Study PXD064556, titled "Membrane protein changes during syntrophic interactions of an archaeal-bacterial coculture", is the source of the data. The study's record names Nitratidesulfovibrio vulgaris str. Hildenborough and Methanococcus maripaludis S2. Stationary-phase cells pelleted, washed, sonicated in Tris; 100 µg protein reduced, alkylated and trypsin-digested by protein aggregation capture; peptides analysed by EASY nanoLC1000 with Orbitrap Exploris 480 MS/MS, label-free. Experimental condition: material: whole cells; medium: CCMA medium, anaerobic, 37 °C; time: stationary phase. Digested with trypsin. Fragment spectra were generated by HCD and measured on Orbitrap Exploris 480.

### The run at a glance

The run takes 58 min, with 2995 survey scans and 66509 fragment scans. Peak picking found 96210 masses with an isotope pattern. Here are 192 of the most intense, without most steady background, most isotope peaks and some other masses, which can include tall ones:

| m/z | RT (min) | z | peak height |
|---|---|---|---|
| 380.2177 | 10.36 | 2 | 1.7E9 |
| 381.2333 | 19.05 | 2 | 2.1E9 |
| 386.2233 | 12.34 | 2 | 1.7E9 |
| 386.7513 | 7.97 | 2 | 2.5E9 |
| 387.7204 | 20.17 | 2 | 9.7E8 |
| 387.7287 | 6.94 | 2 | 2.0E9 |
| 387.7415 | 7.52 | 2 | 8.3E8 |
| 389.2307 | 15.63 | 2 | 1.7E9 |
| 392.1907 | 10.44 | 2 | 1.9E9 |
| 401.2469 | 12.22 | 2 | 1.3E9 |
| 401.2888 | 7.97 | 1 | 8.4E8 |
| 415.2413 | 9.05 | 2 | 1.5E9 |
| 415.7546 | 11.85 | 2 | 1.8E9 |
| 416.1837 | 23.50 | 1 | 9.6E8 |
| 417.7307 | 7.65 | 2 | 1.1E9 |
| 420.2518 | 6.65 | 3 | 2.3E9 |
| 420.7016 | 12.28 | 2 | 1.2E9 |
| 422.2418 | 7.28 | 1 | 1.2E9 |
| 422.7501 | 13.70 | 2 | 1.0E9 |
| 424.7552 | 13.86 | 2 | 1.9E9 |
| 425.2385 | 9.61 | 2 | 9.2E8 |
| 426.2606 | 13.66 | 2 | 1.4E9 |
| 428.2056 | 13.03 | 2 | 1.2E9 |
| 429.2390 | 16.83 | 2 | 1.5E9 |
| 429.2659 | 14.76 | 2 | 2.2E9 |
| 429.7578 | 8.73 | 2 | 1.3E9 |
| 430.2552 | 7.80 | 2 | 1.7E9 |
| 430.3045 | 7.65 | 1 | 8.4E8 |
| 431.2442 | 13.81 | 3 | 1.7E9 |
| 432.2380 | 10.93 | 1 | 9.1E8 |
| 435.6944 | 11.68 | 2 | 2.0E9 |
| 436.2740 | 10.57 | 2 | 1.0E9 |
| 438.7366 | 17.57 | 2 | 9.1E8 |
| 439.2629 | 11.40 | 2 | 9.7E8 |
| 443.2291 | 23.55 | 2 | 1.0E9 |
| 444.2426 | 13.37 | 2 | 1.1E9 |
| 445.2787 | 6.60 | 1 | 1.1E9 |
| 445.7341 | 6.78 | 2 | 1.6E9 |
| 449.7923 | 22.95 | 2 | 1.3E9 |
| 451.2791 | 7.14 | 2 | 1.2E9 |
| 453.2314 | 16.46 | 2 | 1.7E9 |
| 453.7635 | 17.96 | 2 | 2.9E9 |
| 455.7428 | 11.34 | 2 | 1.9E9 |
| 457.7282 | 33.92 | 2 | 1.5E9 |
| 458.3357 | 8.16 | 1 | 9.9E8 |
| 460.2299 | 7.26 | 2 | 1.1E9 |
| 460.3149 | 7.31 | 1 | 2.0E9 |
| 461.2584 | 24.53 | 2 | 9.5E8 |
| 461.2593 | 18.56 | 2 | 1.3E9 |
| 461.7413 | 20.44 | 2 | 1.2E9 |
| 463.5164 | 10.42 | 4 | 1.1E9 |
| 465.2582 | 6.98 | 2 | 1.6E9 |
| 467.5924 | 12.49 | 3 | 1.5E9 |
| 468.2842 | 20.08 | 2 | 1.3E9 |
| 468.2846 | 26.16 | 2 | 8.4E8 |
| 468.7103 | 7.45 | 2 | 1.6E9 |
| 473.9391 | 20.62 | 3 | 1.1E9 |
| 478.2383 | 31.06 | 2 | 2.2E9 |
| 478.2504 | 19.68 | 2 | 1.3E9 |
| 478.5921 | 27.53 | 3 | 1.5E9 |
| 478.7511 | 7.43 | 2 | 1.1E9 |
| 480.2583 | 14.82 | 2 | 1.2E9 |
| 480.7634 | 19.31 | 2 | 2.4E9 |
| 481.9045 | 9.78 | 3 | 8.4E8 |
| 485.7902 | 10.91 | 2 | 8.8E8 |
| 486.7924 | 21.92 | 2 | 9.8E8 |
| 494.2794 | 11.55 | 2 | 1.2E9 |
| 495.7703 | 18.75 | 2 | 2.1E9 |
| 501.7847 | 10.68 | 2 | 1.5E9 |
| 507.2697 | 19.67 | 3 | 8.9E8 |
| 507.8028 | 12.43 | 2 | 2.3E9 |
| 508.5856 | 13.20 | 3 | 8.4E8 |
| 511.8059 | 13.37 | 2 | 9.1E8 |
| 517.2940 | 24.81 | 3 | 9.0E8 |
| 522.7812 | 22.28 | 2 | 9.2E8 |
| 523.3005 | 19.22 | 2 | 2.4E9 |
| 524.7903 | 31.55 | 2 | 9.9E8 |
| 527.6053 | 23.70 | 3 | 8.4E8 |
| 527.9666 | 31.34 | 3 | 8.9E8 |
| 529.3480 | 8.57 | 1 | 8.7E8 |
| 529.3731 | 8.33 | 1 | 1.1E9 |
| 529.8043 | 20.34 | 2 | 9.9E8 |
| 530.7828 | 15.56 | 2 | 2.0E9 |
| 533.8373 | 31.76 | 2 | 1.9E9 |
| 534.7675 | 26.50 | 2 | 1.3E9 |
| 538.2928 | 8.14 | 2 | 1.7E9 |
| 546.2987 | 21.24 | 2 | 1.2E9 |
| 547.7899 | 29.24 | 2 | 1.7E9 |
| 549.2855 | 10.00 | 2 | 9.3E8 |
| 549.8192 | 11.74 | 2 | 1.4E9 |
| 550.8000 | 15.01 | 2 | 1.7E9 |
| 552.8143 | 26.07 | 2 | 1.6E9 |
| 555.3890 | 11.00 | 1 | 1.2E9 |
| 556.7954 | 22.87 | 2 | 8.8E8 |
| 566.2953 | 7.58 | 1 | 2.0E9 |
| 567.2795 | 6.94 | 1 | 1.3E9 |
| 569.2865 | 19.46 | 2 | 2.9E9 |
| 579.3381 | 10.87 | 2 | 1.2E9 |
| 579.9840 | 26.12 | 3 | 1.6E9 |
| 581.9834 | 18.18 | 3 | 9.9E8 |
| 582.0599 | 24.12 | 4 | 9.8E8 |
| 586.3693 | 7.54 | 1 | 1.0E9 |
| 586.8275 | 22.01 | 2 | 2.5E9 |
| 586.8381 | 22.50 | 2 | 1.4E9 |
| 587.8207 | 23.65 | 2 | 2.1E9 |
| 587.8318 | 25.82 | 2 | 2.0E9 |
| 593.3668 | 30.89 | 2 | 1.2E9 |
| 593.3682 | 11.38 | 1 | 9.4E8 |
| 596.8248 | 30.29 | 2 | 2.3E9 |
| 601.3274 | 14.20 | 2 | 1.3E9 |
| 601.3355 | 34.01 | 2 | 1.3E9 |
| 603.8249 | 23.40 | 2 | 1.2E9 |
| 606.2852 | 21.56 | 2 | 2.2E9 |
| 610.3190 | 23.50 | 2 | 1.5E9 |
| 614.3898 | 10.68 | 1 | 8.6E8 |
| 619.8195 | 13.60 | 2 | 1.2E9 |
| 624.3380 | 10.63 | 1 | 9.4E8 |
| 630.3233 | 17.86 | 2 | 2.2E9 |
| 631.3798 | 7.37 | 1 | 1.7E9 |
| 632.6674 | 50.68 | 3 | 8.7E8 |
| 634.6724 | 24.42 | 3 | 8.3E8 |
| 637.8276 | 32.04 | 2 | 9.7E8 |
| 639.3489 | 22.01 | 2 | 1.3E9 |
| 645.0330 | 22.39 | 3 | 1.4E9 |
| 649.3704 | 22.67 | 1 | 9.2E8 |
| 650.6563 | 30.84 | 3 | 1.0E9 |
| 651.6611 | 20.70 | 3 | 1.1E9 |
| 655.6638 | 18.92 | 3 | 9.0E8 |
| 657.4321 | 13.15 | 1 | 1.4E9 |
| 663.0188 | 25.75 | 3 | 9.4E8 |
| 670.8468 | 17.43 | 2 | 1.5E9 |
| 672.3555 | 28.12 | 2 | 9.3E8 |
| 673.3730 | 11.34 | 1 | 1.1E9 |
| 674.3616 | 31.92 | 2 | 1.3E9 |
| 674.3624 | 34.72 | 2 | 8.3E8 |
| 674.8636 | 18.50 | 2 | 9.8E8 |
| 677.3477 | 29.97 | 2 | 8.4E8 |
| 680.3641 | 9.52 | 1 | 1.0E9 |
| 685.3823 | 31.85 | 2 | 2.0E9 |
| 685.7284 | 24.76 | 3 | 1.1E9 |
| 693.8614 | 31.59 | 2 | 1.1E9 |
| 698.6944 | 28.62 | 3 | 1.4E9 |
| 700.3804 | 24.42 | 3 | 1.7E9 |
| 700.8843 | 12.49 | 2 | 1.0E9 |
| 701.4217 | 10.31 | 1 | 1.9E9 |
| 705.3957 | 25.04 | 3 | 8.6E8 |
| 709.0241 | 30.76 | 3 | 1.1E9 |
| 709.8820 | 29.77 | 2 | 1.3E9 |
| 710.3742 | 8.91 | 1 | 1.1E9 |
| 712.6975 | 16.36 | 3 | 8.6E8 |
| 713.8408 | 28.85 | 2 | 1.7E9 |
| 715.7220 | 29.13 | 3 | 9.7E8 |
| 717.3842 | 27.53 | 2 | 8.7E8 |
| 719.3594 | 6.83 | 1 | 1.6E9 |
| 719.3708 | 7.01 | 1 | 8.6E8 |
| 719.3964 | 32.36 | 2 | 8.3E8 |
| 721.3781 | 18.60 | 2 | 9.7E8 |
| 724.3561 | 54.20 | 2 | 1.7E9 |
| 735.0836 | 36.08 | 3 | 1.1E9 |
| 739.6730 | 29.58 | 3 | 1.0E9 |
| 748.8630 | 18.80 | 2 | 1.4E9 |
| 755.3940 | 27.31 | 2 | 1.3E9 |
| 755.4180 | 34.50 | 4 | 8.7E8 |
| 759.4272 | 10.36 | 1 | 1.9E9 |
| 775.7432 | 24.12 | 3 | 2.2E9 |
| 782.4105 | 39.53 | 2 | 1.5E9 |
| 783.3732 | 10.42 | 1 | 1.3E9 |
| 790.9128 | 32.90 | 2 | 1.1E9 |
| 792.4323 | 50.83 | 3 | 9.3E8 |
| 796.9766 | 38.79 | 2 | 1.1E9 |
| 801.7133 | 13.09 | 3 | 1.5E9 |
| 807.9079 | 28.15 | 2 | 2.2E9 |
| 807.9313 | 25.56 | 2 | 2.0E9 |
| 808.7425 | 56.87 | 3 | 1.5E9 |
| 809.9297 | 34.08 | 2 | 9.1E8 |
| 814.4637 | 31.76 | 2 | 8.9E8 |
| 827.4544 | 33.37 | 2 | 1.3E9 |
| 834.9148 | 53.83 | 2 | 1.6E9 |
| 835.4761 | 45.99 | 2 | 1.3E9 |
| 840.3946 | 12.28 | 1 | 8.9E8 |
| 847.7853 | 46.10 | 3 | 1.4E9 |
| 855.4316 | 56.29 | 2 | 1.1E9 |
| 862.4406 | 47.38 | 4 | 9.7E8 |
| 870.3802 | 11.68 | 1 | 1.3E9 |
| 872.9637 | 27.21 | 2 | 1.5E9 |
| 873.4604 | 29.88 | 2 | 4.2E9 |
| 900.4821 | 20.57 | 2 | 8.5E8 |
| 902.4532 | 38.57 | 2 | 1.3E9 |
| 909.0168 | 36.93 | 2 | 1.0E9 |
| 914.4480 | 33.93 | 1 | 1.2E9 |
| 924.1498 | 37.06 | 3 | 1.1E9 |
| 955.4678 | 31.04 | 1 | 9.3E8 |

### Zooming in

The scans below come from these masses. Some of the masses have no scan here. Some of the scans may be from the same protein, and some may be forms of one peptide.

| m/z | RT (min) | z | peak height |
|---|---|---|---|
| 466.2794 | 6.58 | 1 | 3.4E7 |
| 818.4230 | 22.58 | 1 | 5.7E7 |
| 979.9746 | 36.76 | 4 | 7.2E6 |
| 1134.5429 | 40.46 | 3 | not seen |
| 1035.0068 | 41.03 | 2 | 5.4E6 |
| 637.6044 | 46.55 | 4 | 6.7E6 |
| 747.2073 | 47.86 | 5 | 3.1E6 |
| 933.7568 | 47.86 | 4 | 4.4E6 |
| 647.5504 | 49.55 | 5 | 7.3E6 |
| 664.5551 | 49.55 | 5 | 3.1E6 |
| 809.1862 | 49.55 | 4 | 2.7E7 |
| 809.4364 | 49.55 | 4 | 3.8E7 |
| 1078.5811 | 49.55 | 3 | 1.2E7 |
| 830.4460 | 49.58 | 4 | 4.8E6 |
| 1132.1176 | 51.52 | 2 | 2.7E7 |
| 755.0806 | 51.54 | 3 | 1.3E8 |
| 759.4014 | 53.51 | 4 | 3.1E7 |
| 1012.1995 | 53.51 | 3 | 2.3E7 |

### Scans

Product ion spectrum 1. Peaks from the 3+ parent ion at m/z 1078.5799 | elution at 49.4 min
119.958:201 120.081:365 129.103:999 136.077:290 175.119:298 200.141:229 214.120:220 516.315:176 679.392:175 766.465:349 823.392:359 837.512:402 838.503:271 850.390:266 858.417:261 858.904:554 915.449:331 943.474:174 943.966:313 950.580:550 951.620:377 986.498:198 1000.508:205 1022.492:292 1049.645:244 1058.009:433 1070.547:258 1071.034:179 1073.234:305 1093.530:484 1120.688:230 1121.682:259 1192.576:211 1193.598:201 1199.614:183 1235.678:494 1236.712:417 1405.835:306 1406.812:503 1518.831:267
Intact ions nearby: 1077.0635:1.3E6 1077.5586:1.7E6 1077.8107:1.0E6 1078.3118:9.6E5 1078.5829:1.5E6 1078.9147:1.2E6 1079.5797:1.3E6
Explained peaks: y1 at 175.119, y4 at 516.315, y6 at 766.465, y7 at 837.512, y8 at 950.580, y9 at 1049.645, y10 at 1120.688, y13 at 1405.835, b2 at 200.141, b16²⁺ at 858.417, b18²⁺ at 943.474, y10+i at 1121.682
Peptide: AKLDSADNRLMDNAEALGLDAVLAHIEVLR
Est. probability: 90%

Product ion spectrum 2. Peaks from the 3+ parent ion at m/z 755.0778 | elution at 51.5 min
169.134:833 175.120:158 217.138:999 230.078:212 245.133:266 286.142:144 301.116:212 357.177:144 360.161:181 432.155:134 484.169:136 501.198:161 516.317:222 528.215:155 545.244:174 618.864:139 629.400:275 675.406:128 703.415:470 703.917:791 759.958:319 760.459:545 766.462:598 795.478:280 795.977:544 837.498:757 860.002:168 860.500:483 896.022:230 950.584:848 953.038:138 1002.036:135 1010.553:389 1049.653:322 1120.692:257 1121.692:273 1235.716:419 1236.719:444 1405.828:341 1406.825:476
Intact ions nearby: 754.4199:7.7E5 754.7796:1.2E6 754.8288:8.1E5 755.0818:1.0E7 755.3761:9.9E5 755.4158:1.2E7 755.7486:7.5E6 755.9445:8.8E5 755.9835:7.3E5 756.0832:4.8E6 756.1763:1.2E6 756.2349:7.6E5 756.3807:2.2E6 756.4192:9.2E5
Against scan 1, this peptide measures about 970.51 Da lighter. Shared peaks include that scan's y1, y4, y6, y7, y8, y9, y10 and y13.
Explained peaks: y1 at 175.120, y4 at 516.317, y5 at 629.400, y6 at 766.462, y7 at 837.498, y8 at 950.584, y9 at 1049.653, y10 at 1120.692, y11 at 1235.716, y13 at 1405.828, y13²⁺ at 703.415, y14²⁺ at 759.958, y15²⁺ at 795.478, y16²⁺ at 860.002, b2 at 245.133, b3 at 360.161, b5 at 545.244, b5-NH3 at 528.215, a2 at 217.138, int DN at 230.078, int GLD at 286.142, int DNA at 301.116, int GLDA at 357.177, int MDNA at 432.155, y13²⁺+i at 703.917, y14²⁺+i at 760.459, y10+i at 1121.692, y11+i at 1236.719, y13+i at 1406.825
Peptide: LMDNAEALGLDAVLAHIEVLR
Est. probability: 99%

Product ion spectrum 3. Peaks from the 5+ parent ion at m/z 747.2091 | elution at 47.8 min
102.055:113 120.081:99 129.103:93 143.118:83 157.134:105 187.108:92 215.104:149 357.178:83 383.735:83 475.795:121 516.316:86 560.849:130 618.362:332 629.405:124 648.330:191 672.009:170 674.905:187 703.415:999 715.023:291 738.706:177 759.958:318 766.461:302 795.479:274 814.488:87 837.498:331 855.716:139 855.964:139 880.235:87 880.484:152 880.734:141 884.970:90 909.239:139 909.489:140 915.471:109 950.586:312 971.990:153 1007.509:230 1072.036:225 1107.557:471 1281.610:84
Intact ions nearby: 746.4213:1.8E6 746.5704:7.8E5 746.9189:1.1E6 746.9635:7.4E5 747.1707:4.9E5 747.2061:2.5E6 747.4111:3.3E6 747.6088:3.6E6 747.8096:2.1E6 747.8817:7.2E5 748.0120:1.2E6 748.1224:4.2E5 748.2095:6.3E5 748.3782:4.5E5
Against scan 1, this peptide measures about 498.29 Da heavier. The peaks in common include scan 1's y4, y6, y7 and y8. Shifted by that mass, divided by the ion's charge: scan 1's b16²⁺ to 1107.557 (b21²⁺ here).
Explained peaks: y4 at 516.316, y5 at 629.405, y6 at 766.461, y6²⁺ at 383.735, y7 at 837.498, y8 at 950.586, y8²⁺ at 475.795, y10²⁺ at 560.849, y11²⁺ at 618.362, y12²⁺ at 674.905, y13²⁺ at 703.415, y14²⁺ at 759.958, y15²⁺ at 795.479, b2 at 215.104, b18²⁺ at 971.990, b18³⁺ at 648.330, b19²⁺ at 1007.509, b19³⁺ at 672.009, b20²⁺ at 1072.036, b20³⁺ at 715.023, b21²⁺ at 1107.557, b21³⁺ at 738.706, a2 at 187.108, int GLDA at 357.178, immonium E at 102.055
Peptide: VDVGKAKLDSADNRLMDNAEALGLDAVLAHIEVLR
Est. probability: 90%

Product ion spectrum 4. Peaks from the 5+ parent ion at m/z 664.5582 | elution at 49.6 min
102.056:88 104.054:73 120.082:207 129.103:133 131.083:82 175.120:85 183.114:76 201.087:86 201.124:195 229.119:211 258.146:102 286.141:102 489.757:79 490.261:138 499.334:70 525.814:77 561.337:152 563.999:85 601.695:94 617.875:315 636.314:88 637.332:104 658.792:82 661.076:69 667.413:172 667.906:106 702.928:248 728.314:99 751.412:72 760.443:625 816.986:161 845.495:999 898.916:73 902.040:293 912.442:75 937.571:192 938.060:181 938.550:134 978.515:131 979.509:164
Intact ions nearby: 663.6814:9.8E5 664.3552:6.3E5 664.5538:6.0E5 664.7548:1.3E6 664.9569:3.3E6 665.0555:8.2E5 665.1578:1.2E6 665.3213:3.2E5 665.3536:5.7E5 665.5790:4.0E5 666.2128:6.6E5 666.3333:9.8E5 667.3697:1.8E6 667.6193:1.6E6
Explained peaks: y1 at 175.120, y8²⁺ at 525.814, y9²⁺ at 561.337, y10²⁺ at 617.875, y11²⁺ at 667.413, y12²⁺ at 702.928, y13²⁺ at 760.443, y14²⁺ at 816.986, y15²⁺ at 845.495, y15³⁺ at 563.999, y16²⁺ at 902.040, y16³⁺ at 601.695, b2 at 229.119, a2 at 201.124, int AE at 201.087, int GLD at 286.141, immonium E at 102.056, immonium M at 104.054
Peptide: LDSADNRLMDNAEALGLDAVLAHIEVLRQR
Est. probability: 90%

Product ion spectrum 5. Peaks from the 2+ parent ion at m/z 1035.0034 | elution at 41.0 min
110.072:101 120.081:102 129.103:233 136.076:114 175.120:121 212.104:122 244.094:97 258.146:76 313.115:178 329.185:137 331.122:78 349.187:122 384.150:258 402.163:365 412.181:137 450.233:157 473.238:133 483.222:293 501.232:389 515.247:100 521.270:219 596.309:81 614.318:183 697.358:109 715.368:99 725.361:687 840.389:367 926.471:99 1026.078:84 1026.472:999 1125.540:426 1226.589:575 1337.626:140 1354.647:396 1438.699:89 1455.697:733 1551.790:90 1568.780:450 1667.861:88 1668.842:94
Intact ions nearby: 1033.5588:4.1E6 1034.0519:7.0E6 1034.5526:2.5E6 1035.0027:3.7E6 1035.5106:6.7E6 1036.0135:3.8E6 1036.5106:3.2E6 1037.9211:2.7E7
Explained peaks: y1 at 175.120, y3 at 349.187, y4 at 450.233, y5 at 521.270, y7 at 725.361, y8 at 840.389, y9 at 1026.472, y10 at 1125.540, y11 at 1226.589, y12 at 1354.647, y13 at 1455.697, y14 at 1568.780, y15 at 1667.861, b3 at 244.094, b4 at 331.122, b5 at 402.163, b6 at 501.232, b7 at 614.318, b8 at 715.368, y12-NH3 at 1337.626, b4-H2O at 313.115, b5-H2O at 384.150, b6-H2O at 483.222, b7-H2O at 596.309, b8-H2O at 697.358, b10-H2O at 926.471, a6 at 473.238, int SAV at 258.146, int QTV at 329.185, immonium F at 120.081
Peptide: GDASAVLTQTVWDGFATSSR
Est. probability: 99%

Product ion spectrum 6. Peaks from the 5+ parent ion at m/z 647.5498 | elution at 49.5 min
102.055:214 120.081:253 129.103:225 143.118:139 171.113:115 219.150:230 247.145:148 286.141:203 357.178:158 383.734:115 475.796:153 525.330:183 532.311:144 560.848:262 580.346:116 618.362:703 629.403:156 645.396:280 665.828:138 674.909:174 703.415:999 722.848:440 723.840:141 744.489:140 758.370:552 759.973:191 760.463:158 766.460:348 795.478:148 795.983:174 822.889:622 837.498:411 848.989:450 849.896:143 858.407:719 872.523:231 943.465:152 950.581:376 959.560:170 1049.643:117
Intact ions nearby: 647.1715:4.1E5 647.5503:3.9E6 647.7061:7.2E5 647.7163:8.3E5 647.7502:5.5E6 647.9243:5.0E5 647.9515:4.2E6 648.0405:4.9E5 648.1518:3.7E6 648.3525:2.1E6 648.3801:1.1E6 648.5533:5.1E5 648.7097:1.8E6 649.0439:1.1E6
Same neutral mass as scan 1, in a different charge state and at about the same time. Recurring here: that scan's b16²⁺, b18²⁺, y6, y7, y8 and y9.
Explained peaks: y5 at 629.403, y6 at 766.460, y6²⁺ at 383.734, y7 at 837.498, y8 at 950.581, y8²⁺ at 475.796, y9 at 1049.643, y9²⁺ at 525.330, y10²⁺ at 560.848, y11²⁺ at 618.362, y12²⁺ at 674.909, y13²⁺ at 703.415, y15²⁺ at 795.478, b12²⁺ at 665.828, b13²⁺ at 722.848, b14²⁺ at 758.370, b15²⁺ at 822.889, b16²⁺ at 858.407, b18²⁺ at 943.465, b16-NH3²⁺ at 849.896, int LG-CO at 143.118, int LG at 171.113, int GLD at 286.141, int GLDA at 357.178, immonium E at 102.055, y15²⁺+i at 795.983
Peptide: AKLDSADNRLMDNAEALGLDAVLAHIEVLR
Est. probability: 90%
Probable second peptide in the scan: VFPGALLQASSGAVLQAVSK/3 at m/z 648.37, with b2 at 247.145, y5 at 532.311, y6 at 645.396, y9 at 872.523, y10 at 959.560

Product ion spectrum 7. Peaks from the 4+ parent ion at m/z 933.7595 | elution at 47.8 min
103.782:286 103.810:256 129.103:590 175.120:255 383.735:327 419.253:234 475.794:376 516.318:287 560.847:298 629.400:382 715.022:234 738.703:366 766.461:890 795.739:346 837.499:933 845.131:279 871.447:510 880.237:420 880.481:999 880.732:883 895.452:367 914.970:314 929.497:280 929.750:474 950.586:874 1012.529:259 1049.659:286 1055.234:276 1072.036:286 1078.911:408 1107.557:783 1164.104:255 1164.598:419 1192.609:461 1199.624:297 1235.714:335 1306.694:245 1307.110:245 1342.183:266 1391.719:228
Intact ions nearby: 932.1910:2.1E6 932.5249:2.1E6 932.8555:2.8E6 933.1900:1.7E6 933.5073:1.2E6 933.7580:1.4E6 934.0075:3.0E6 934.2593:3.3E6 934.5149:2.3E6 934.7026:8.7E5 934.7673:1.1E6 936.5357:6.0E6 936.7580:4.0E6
The same neutral mass as scan 3, at another charge and at about the same time. The peaks in common include scan 3's y4, y5, y6, y6²⁺, y7, y8, y8²⁺ and y10²⁺.
Explained peaks: y1 at 175.120, y4 at 516.318, y5 at 629.400, y6 at 766.461, y6²⁺ at 383.735, y7 at 837.499, y7²⁺ at 419.253, y8 at 950.586, y8²⁺ at 475.794, y9 at 1049.659, y10²⁺ at 560.847, y11 at 1235.714, y23³⁺ at 845.131, y33⁴⁺ at 880.237, b12 at 1199.624, b17²⁺ at 914.970, b20²⁺ at 1072.036, b20³⁺ at 715.022, b21²⁺ at 1107.557, b21³⁺ at 738.703, b22²⁺ at 1164.104, b23²⁺ at 1192.609, b25³⁺ at 871.447, b26²⁺ at 1342.183, b27²⁺ at 1391.719, prec-NH3⁴⁺ at 929.497, y33⁴⁺+i at 880.481, y33⁴⁺+2i at 880.732, prec-NH3⁴⁺+i at 929.750, b22²⁺+i at 1164.598
Peptide: VDVGKAKLDSADNRLMDNAEALGLDAVLAHIEVLR
Est. probability: 90%

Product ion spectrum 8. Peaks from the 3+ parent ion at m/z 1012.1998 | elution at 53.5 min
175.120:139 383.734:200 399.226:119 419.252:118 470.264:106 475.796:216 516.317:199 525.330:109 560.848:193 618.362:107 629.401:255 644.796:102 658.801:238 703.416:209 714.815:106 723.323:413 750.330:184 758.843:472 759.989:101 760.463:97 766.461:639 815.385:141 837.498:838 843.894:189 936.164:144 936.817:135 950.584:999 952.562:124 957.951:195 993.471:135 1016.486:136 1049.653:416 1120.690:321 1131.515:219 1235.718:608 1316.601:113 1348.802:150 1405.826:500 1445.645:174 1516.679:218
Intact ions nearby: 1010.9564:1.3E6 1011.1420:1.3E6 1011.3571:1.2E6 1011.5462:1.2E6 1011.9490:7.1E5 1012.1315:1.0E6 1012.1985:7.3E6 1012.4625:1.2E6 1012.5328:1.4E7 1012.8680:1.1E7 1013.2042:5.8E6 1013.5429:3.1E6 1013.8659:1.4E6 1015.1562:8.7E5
Against scan 6, the neutral mass is about 199.14 Da lighter. The peaks in common include scan 6's y7, y8, y8²⁺, y9, y9²⁺, y10²⁺, y11²⁺ and y13²⁺. Shifted by that mass, divided by the ion's charge: that scan's b14²⁺ to 658.801 (b12²⁺ here), b15²⁺ to 723.323 (b13²⁺ here), b16²⁺ to 758.843 (b14²⁺ here), b18²⁺ to 843.894 (b16²⁺ here).
Explained peaks: y1 at 175.120, y4 at 516.317, y5 at 629.401, y6 at 766.461, y6²⁺ at 383.734, y7 at 837.498, y7²⁺ at 419.252, y8 at 950.584, y8²⁺ at 475.796, y9 at 1049.653, y9²⁺ at 525.330, y10 at 1120.690, y10²⁺ at 560.848, y11 at 1235.718, y11²⁺ at 618.362, y12 at 1348.802, y13 at 1405.826, y13²⁺ at 703.416, y26³⁺ at 936.164, b9 at 1016.486, b10 at 1131.515, b12 at 1316.601, b12²⁺ at 658.801, b13 at 1445.645, b13²⁺ at 723.323, b14 at 1516.679, b14²⁺ at 758.843, b15²⁺ at 815.385, b16²⁺ at 843.894, b18²⁺ at 957.951, b19²⁺ at 993.471, b13-NH3²⁺ at 714.815, b14-NH3²⁺ at 750.330, int LGLD at 399.226
Peptide: LDSADNRLMDNAEALGLDAVLAHIEVLR
Est. probability: 99%

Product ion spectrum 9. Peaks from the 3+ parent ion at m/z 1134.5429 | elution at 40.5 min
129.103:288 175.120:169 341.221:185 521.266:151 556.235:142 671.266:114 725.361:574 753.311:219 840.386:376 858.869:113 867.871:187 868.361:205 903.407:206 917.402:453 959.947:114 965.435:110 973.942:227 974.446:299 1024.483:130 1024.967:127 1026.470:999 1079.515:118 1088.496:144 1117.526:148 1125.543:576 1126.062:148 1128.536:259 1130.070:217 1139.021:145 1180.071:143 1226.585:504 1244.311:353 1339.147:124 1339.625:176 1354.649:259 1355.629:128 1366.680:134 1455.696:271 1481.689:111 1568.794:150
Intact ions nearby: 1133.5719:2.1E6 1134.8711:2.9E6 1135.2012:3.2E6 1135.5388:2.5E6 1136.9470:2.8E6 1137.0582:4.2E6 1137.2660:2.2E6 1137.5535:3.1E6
Against scan 5, the neutral mass is about 1332.61 Da heavier. Shared peaks include that scan's y7, y8, y9, y10, y11, y12, y13 and y14.
Explained peaks: y1 at 175.120, y5 at 521.266, y7 at 725.361, y8 at 840.386, y9 at 1026.470, y10 at 1125.543, y11 at 1226.585, y12 at 1354.649, y13 at 1455.696, y14 at 1568.794, b5 at 556.235, b6 at 671.266, b13²⁺ at 753.311, b16²⁺ at 867.871, b17²⁺ at 917.402, b18²⁺ at 973.942, b19²⁺ at 1024.483, b20²⁺ at 1088.496, b21²⁺ at 1139.021, b16-H2O²⁺ at 858.869, b18-NH3²⁺ at 965.435, prec-H2O³⁺ at 1128.536, b18²⁺+i at 974.446
Peptide: (pyro)-QSNKDDEFTERGDASAVLTQTVWDGFATSSR
Est. probability: 90%

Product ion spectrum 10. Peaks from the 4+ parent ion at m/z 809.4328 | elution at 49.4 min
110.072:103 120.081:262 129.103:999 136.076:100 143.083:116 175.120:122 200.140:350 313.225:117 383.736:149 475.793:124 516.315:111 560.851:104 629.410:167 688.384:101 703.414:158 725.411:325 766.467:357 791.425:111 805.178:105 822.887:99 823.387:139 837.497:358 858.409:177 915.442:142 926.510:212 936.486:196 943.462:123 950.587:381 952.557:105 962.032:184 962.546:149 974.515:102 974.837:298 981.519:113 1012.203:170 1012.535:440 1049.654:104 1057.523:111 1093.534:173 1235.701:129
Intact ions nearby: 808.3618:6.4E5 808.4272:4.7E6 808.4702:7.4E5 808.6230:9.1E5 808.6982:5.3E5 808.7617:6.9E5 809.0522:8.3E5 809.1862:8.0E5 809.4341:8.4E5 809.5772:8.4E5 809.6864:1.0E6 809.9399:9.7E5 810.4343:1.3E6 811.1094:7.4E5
Explained peaks: y1 at 175.120, y4 at 516.315, y5 at 629.410, y6 at 766.467, y6²⁺ at 383.736, y7 at 837.497, y8 at 950.587, y8²⁺ at 475.793, y9 at 1049.654, y10²⁺ at 560.851, y11 at 1235.701, y13²⁺ at 703.414, y18²⁺ at 952.557, y27³⁺ at 974.515, y28³⁺ at 1012.203, y29⁴⁺ at 791.425, b2 at 200.140, b3 at 313.225, b15²⁺ at 822.887, b16²⁺ at 858.409, b18²⁺ at 943.462, b20²⁺ at 1057.523, immonium H at 110.072, b15²⁺+i at 823.387, y28³⁺+i at 1012.535
Peptide: AKLDSADNRLMDNAEALGLDAVLAHIEVLR as its M+1 isotope
Est. probability: 95%

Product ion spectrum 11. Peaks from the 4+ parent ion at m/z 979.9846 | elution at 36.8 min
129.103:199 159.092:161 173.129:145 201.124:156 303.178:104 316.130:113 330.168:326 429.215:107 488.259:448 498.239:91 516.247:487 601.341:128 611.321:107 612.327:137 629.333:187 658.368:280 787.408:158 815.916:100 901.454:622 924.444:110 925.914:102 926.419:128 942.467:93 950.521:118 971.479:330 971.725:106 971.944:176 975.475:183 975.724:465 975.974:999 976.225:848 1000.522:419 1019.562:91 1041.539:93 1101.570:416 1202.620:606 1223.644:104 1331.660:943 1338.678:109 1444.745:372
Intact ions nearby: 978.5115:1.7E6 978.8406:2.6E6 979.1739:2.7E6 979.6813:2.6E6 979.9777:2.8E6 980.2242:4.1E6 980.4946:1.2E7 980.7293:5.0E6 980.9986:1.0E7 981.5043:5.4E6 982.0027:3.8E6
Explained peaks: y10 at 1019.562, y12 at 1223.644, y12²⁺ at 612.327, y13 at 1338.678, b17²⁺ at 925.914, y1-H2O at 129.103, prec-H2O⁴⁺ at 975.475, prec-NH3⁴⁺ at 975.724, immonium W at 159.092, b17²⁺+i at 926.419, prec-NH3⁴⁺+i at 975.974, prec-NH3⁴⁺+2i at 976.225
Peptide: QSNKDDEFTERGDASAVLTQTVWDGFATSSRVDVGK
Est. probability: 60%
Probable second peptide in the scan: SIEWIETTVNEGIGQGAR/2 at m/z 980.50, with b2 at 201.124, y3 at 303.178, b3 at 330.168, y5 at 488.259, b4 at 516.247, y6 at 601.341, b5 at 629.333, y7 at 658.368, y8 at 787.408, y9 at 901.454, y10 at 1000.522, y11 at 1101.570, y12 at 1202.620, y13 at 1331.660, y14 at 1444.745

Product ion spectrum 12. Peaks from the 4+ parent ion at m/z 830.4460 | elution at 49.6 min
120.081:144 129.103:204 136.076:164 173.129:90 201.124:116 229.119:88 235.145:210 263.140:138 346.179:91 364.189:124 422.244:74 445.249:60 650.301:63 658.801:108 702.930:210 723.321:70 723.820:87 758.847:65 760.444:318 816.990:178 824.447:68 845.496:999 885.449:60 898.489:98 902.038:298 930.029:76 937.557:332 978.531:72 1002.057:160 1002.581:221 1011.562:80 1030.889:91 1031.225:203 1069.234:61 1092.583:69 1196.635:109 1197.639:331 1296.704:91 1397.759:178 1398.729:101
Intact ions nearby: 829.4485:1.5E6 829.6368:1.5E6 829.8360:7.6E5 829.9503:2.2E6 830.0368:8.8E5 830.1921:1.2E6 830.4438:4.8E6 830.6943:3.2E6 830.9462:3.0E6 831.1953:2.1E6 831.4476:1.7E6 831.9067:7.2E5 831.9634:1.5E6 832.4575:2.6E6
The same neutral mass as scan 4, in a different charge state and at about the same time. Shared peaks include that scan's b2, y12²⁺, y13²⁺, y14²⁺, y15²⁺ and y16²⁺.
Explained peaks: y12²⁺ at 702.930, y13²⁺ at 760.444, y14²⁺ at 816.990, y15²⁺ at 845.496, y16²⁺ at 902.038, y17²⁺ at 937.557, y28³⁺ at 1030.889, y29³⁺ at 1069.234, b2 at 229.119, b8 at 885.449, b12²⁺ at 658.801, b13²⁺ at 723.321, b14²⁺ at 758.847, a2 at 201.124, b13²⁺+i at 723.820, y28³⁺+i at 1031.225
Peptide: LDSADNRLMDNAEALGLDAVLAHIEVLRQR
Est. probability: 90%

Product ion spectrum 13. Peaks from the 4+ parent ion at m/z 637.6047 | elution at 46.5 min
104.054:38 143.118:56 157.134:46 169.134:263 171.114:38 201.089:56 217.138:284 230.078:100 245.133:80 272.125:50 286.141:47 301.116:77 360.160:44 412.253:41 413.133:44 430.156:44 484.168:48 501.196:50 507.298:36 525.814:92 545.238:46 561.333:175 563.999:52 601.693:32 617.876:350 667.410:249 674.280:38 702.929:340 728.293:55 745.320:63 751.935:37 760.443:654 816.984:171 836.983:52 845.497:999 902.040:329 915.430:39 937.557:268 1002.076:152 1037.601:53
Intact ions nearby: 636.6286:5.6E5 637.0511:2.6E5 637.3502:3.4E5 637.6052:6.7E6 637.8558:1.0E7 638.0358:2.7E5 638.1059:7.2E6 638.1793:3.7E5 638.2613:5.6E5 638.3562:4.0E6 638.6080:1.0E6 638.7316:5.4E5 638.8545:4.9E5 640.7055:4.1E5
Compared with scan 2, the neutral mass is about 284.18 Da heavier. The peaks in common include that scan's b2, b3 and b5. Moved by the same mass, divided by the ion's charge: that scan's y13²⁺ to 845.497 (y15²⁺ here), y14²⁺ to 902.040 (y16²⁺ here), y15²⁺ to 937.557 (y17²⁺ here), y16²⁺ to 1002.076 (y18²⁺ here).
Explained peaks: y8²⁺ at 525.814, y9²⁺ at 561.333, y10²⁺ at 617.876, y10³⁺ at 412.253, y11²⁺ at 667.410, y12²⁺ at 702.929, y13²⁺ at 760.443, y13³⁺ at 507.298, y14²⁺ at 816.984, y15²⁺ at 845.497, y15³⁺ at 563.999, y16²⁺ at 902.040, y16³⁺ at 601.693, y17²⁺ at 937.557, y18²⁺ at 1002.076, y19²⁺ at 1037.601, b2 at 245.133, b3 at 360.160, b5 at 545.238, b6 at 674.280, b7 at 745.320, b9 at 915.430, y13-NH3²⁺ at 751.935, y15-NH3²⁺ at 836.983, b7-NH3 at 728.293, a2 at 217.138, int LG-CO at 143.118, int LG at 171.114, int AE at 201.089, int DN at 230.078, int AEA at 272.125, int GLD at 286.141, int DNA at 301.116, int DNAE at 430.156, immonium M at 104.054
Peptide: LMDNAEALGLDAVLAHIEVLRQR
Est. probability: 99%

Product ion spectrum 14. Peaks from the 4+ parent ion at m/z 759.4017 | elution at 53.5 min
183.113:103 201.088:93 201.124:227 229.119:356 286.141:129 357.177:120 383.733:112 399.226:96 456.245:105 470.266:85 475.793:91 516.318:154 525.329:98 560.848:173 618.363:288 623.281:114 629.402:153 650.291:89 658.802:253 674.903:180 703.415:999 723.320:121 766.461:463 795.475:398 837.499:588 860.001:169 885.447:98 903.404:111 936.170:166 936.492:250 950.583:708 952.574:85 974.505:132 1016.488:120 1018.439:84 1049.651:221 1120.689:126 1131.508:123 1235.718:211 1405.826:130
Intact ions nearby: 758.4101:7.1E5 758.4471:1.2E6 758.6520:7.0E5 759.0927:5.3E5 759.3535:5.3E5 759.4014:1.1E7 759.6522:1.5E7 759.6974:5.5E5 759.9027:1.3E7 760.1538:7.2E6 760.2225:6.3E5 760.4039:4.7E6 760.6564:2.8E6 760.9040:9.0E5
Same neutral mass as scan 8, at another charge and at about the same time. The peaks in common include scan 8's y9, y9²⁺, y10, y10²⁺, y11, y11²⁺, y13 and y13²⁺.
Explained peaks: y4 at 516.318, y5 at 629.402, y6 at 766.461, y6²⁺ at 383.733, y7 at 837.499, y8 at 950.583, y8²⁺ at 475.793, y9 at 1049.651, y9²⁺ at 525.329, y10 at 1120.689, y10²⁺ at 560.848, y11 at 1235.718, y11²⁺ at 618.363, y12²⁺ at 674.903, y13 at 1405.826, y13²⁺ at 703.415, y15²⁺ at 795.475, y16²⁺ at 860.001, y27³⁺ at 974.505, b2 at 229.119, b8 at 885.447, b9 at 1016.488, b10 at 1131.508, b11²⁺ at 623.281, b12²⁺ at 658.802, b13²⁺ at 723.320, b12-NH3²⁺ at 650.291, a2 at 201.124, int AE at 201.088, int GLD at 286.141, int GLDA at 357.177, int LGLD at 399.226
Peptide: LDSADNRLMDNAEALGLDAVLAHIEVLR
Est. probability: 99%

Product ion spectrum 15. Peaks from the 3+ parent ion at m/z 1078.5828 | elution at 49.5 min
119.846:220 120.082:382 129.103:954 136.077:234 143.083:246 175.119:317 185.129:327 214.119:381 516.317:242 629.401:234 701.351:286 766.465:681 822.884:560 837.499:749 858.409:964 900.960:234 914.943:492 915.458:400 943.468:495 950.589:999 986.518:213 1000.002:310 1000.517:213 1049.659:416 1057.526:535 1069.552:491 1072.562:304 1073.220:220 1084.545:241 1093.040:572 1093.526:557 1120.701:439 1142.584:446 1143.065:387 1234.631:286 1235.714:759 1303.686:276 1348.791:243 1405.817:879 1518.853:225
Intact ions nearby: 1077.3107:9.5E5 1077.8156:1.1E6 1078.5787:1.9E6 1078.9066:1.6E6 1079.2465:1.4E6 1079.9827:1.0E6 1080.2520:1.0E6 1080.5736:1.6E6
The same precursor as scan 1 and at about the same time. The peaks in common include that scan's y1, y4, y6, y7, y8, y9, y10 and y13.
Explained peaks: y1 at 175.119, y4 at 516.317, y5 at 629.401, y6 at 766.465, y7 at 837.499, y8 at 950.589, y9 at 1049.659, y10 at 1120.701, y11 at 1235.714, y12 at 1348.791, y13 at 1405.817, b7 at 701.351, b15²⁺ at 822.884, b16²⁺ at 858.409, b17²⁺ at 914.943, b18²⁺ at 943.468, b19²⁺ at 1000.002, b20²⁺ at 1057.526, b21²⁺ at 1093.040, b22²⁺ at 1142.584, b24²⁺ at 1234.631, b21-NH3²⁺ at 1084.545, prec-H2O³⁺ at 1072.562, int AL at 185.129
Peptide: AKLDSADNRLMDNAEALGLDAVLAHIEVLR
Est. probability: 90%

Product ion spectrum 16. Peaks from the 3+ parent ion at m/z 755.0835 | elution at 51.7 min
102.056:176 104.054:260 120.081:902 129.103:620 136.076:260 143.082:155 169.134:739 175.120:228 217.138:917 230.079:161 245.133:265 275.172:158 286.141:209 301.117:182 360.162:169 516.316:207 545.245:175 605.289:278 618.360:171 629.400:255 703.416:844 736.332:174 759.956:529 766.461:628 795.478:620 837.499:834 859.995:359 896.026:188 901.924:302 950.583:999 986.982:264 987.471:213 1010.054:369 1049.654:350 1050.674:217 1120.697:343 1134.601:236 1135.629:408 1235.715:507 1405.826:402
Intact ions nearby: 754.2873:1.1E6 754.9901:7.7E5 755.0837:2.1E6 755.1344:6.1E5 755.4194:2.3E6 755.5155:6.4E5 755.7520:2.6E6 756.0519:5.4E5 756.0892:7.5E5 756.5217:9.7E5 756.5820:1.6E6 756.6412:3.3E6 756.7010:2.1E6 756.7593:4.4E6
Same precursor as scan 2 and at about the same time. Recurring here: scan 2's y9, y10, y11, y13, y13²⁺, y14²⁺, y15²⁺ and y16²⁺.
Explained peaks: y1 at 175.120, y4 at 516.316, y5 at 629.400, y6 at 766.461, y7 at 837.499, y8 at 950.583, y9 at 1049.654, y10 at 1120.697, y11 at 1235.715, y11²⁺ at 618.360, y13 at 1405.826, y13²⁺ at 703.416, y14²⁺ at 759.956, y15²⁺ at 795.478, y16²⁺ at 859.995, y19²⁺ at 1010.054, b2 at 245.133, b3 at 360.162, b5 at 545.245, a2 at 217.138, int DN at 230.079, int GLD at 286.141, int DNA at 301.117, immonium E at 102.056, immonium M at 104.054
Peptide: LMDNAEALGLDAVLAHIEVLR
Est. probability: 99%

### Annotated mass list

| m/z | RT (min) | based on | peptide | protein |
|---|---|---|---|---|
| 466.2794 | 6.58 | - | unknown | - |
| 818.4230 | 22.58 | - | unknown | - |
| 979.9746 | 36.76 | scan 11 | QSNKDDEFTERGDASAVLTQTVWDGFATSSRVDVGK (uncertain) | Type I secretion outer membrane protein, TolC family (Q72DB6), if the peptide is right |
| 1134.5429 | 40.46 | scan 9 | (pyro)-QSNKDDEFTERGDASAVLTQTVWDGFATSSR | Type I secretion outer membrane protein, TolC family (Q72DB6) |
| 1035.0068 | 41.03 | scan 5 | GDASAVLTQTVWDGFATSSR | Type I secretion outer membrane protein, TolC family (Q72DB6) |
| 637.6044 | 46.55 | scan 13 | LMDNAEALGLDAVLAHIEVLRQR | Type I secretion outer membrane protein, TolC family (Q72DB6) |
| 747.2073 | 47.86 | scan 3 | VDVGKAKLDSADNRLMDNAEALGLDAVLAHIEVLR | Type I secretion outer membrane protein, TolC family (Q72DB6) |
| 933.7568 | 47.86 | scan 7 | VDVGKAKLDSADNRLMDNAEALGLDAVLAHIEVLR | Type I secretion outer membrane protein, TolC family (Q72DB6) |
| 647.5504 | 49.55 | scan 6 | AKLDSADNRLMDNAEALGLDAVLAHIEVLR | Type I secretion outer membrane protein, TolC family (Q72DB6) |
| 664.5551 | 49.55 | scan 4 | LDSADNRLMDNAEALGLDAVLAHIEVLRQR | Type I secretion outer membrane protein, TolC family (Q72DB6) |
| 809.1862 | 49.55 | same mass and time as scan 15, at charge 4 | AKLDSADNRLMDNAEALGLDAVLAHIEVLR | Type I secretion outer membrane protein, TolC family (Q72DB6) |
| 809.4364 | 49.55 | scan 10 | AKLDSADNRLMDNAEALGLDAVLAHIEVLR as its M+1 isotope | Type I secretion outer membrane protein, TolC family (Q72DB6) |
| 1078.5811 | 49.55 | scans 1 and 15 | AKLDSADNRLMDNAEALGLDAVLAHIEVLR | Type I secretion outer membrane protein, TolC family (Q72DB6) |
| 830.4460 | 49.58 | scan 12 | LDSADNRLMDNAEALGLDAVLAHIEVLRQR | Type I secretion outer membrane protein, TolC family (Q72DB6) |
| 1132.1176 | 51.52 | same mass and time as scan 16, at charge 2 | LMDNAEALGLDAVLAHIEVLR | Type I secretion outer membrane protein, TolC family (Q72DB6) |
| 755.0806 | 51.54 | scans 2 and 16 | LMDNAEALGLDAVLAHIEVLR | Type I secretion outer membrane protein, TolC family (Q72DB6) |
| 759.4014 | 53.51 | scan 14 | LDSADNRLMDNAEALGLDAVLAHIEVLR | Type I secretion outer membrane protein, TolC family (Q72DB6) |
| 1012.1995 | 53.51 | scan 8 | LDSADNRLMDNAEALGLDAVLAHIEVLR | Type I secretion outer membrane protein, TolC family (Q72DB6) |

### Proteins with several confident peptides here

- Scans 1, 2, 3, 4, 5, 6, 7, 8, 9, 10, 12, 13, 14, 15 and 16: 8 peptides of Type I secretion outer membrane protein, TolC family (DVU_1013, Q72DB6, Nitratidesulfovibrio vulgaris). These scans cover residues 95-162 of its 456 residues. Scan 11 may belong here too.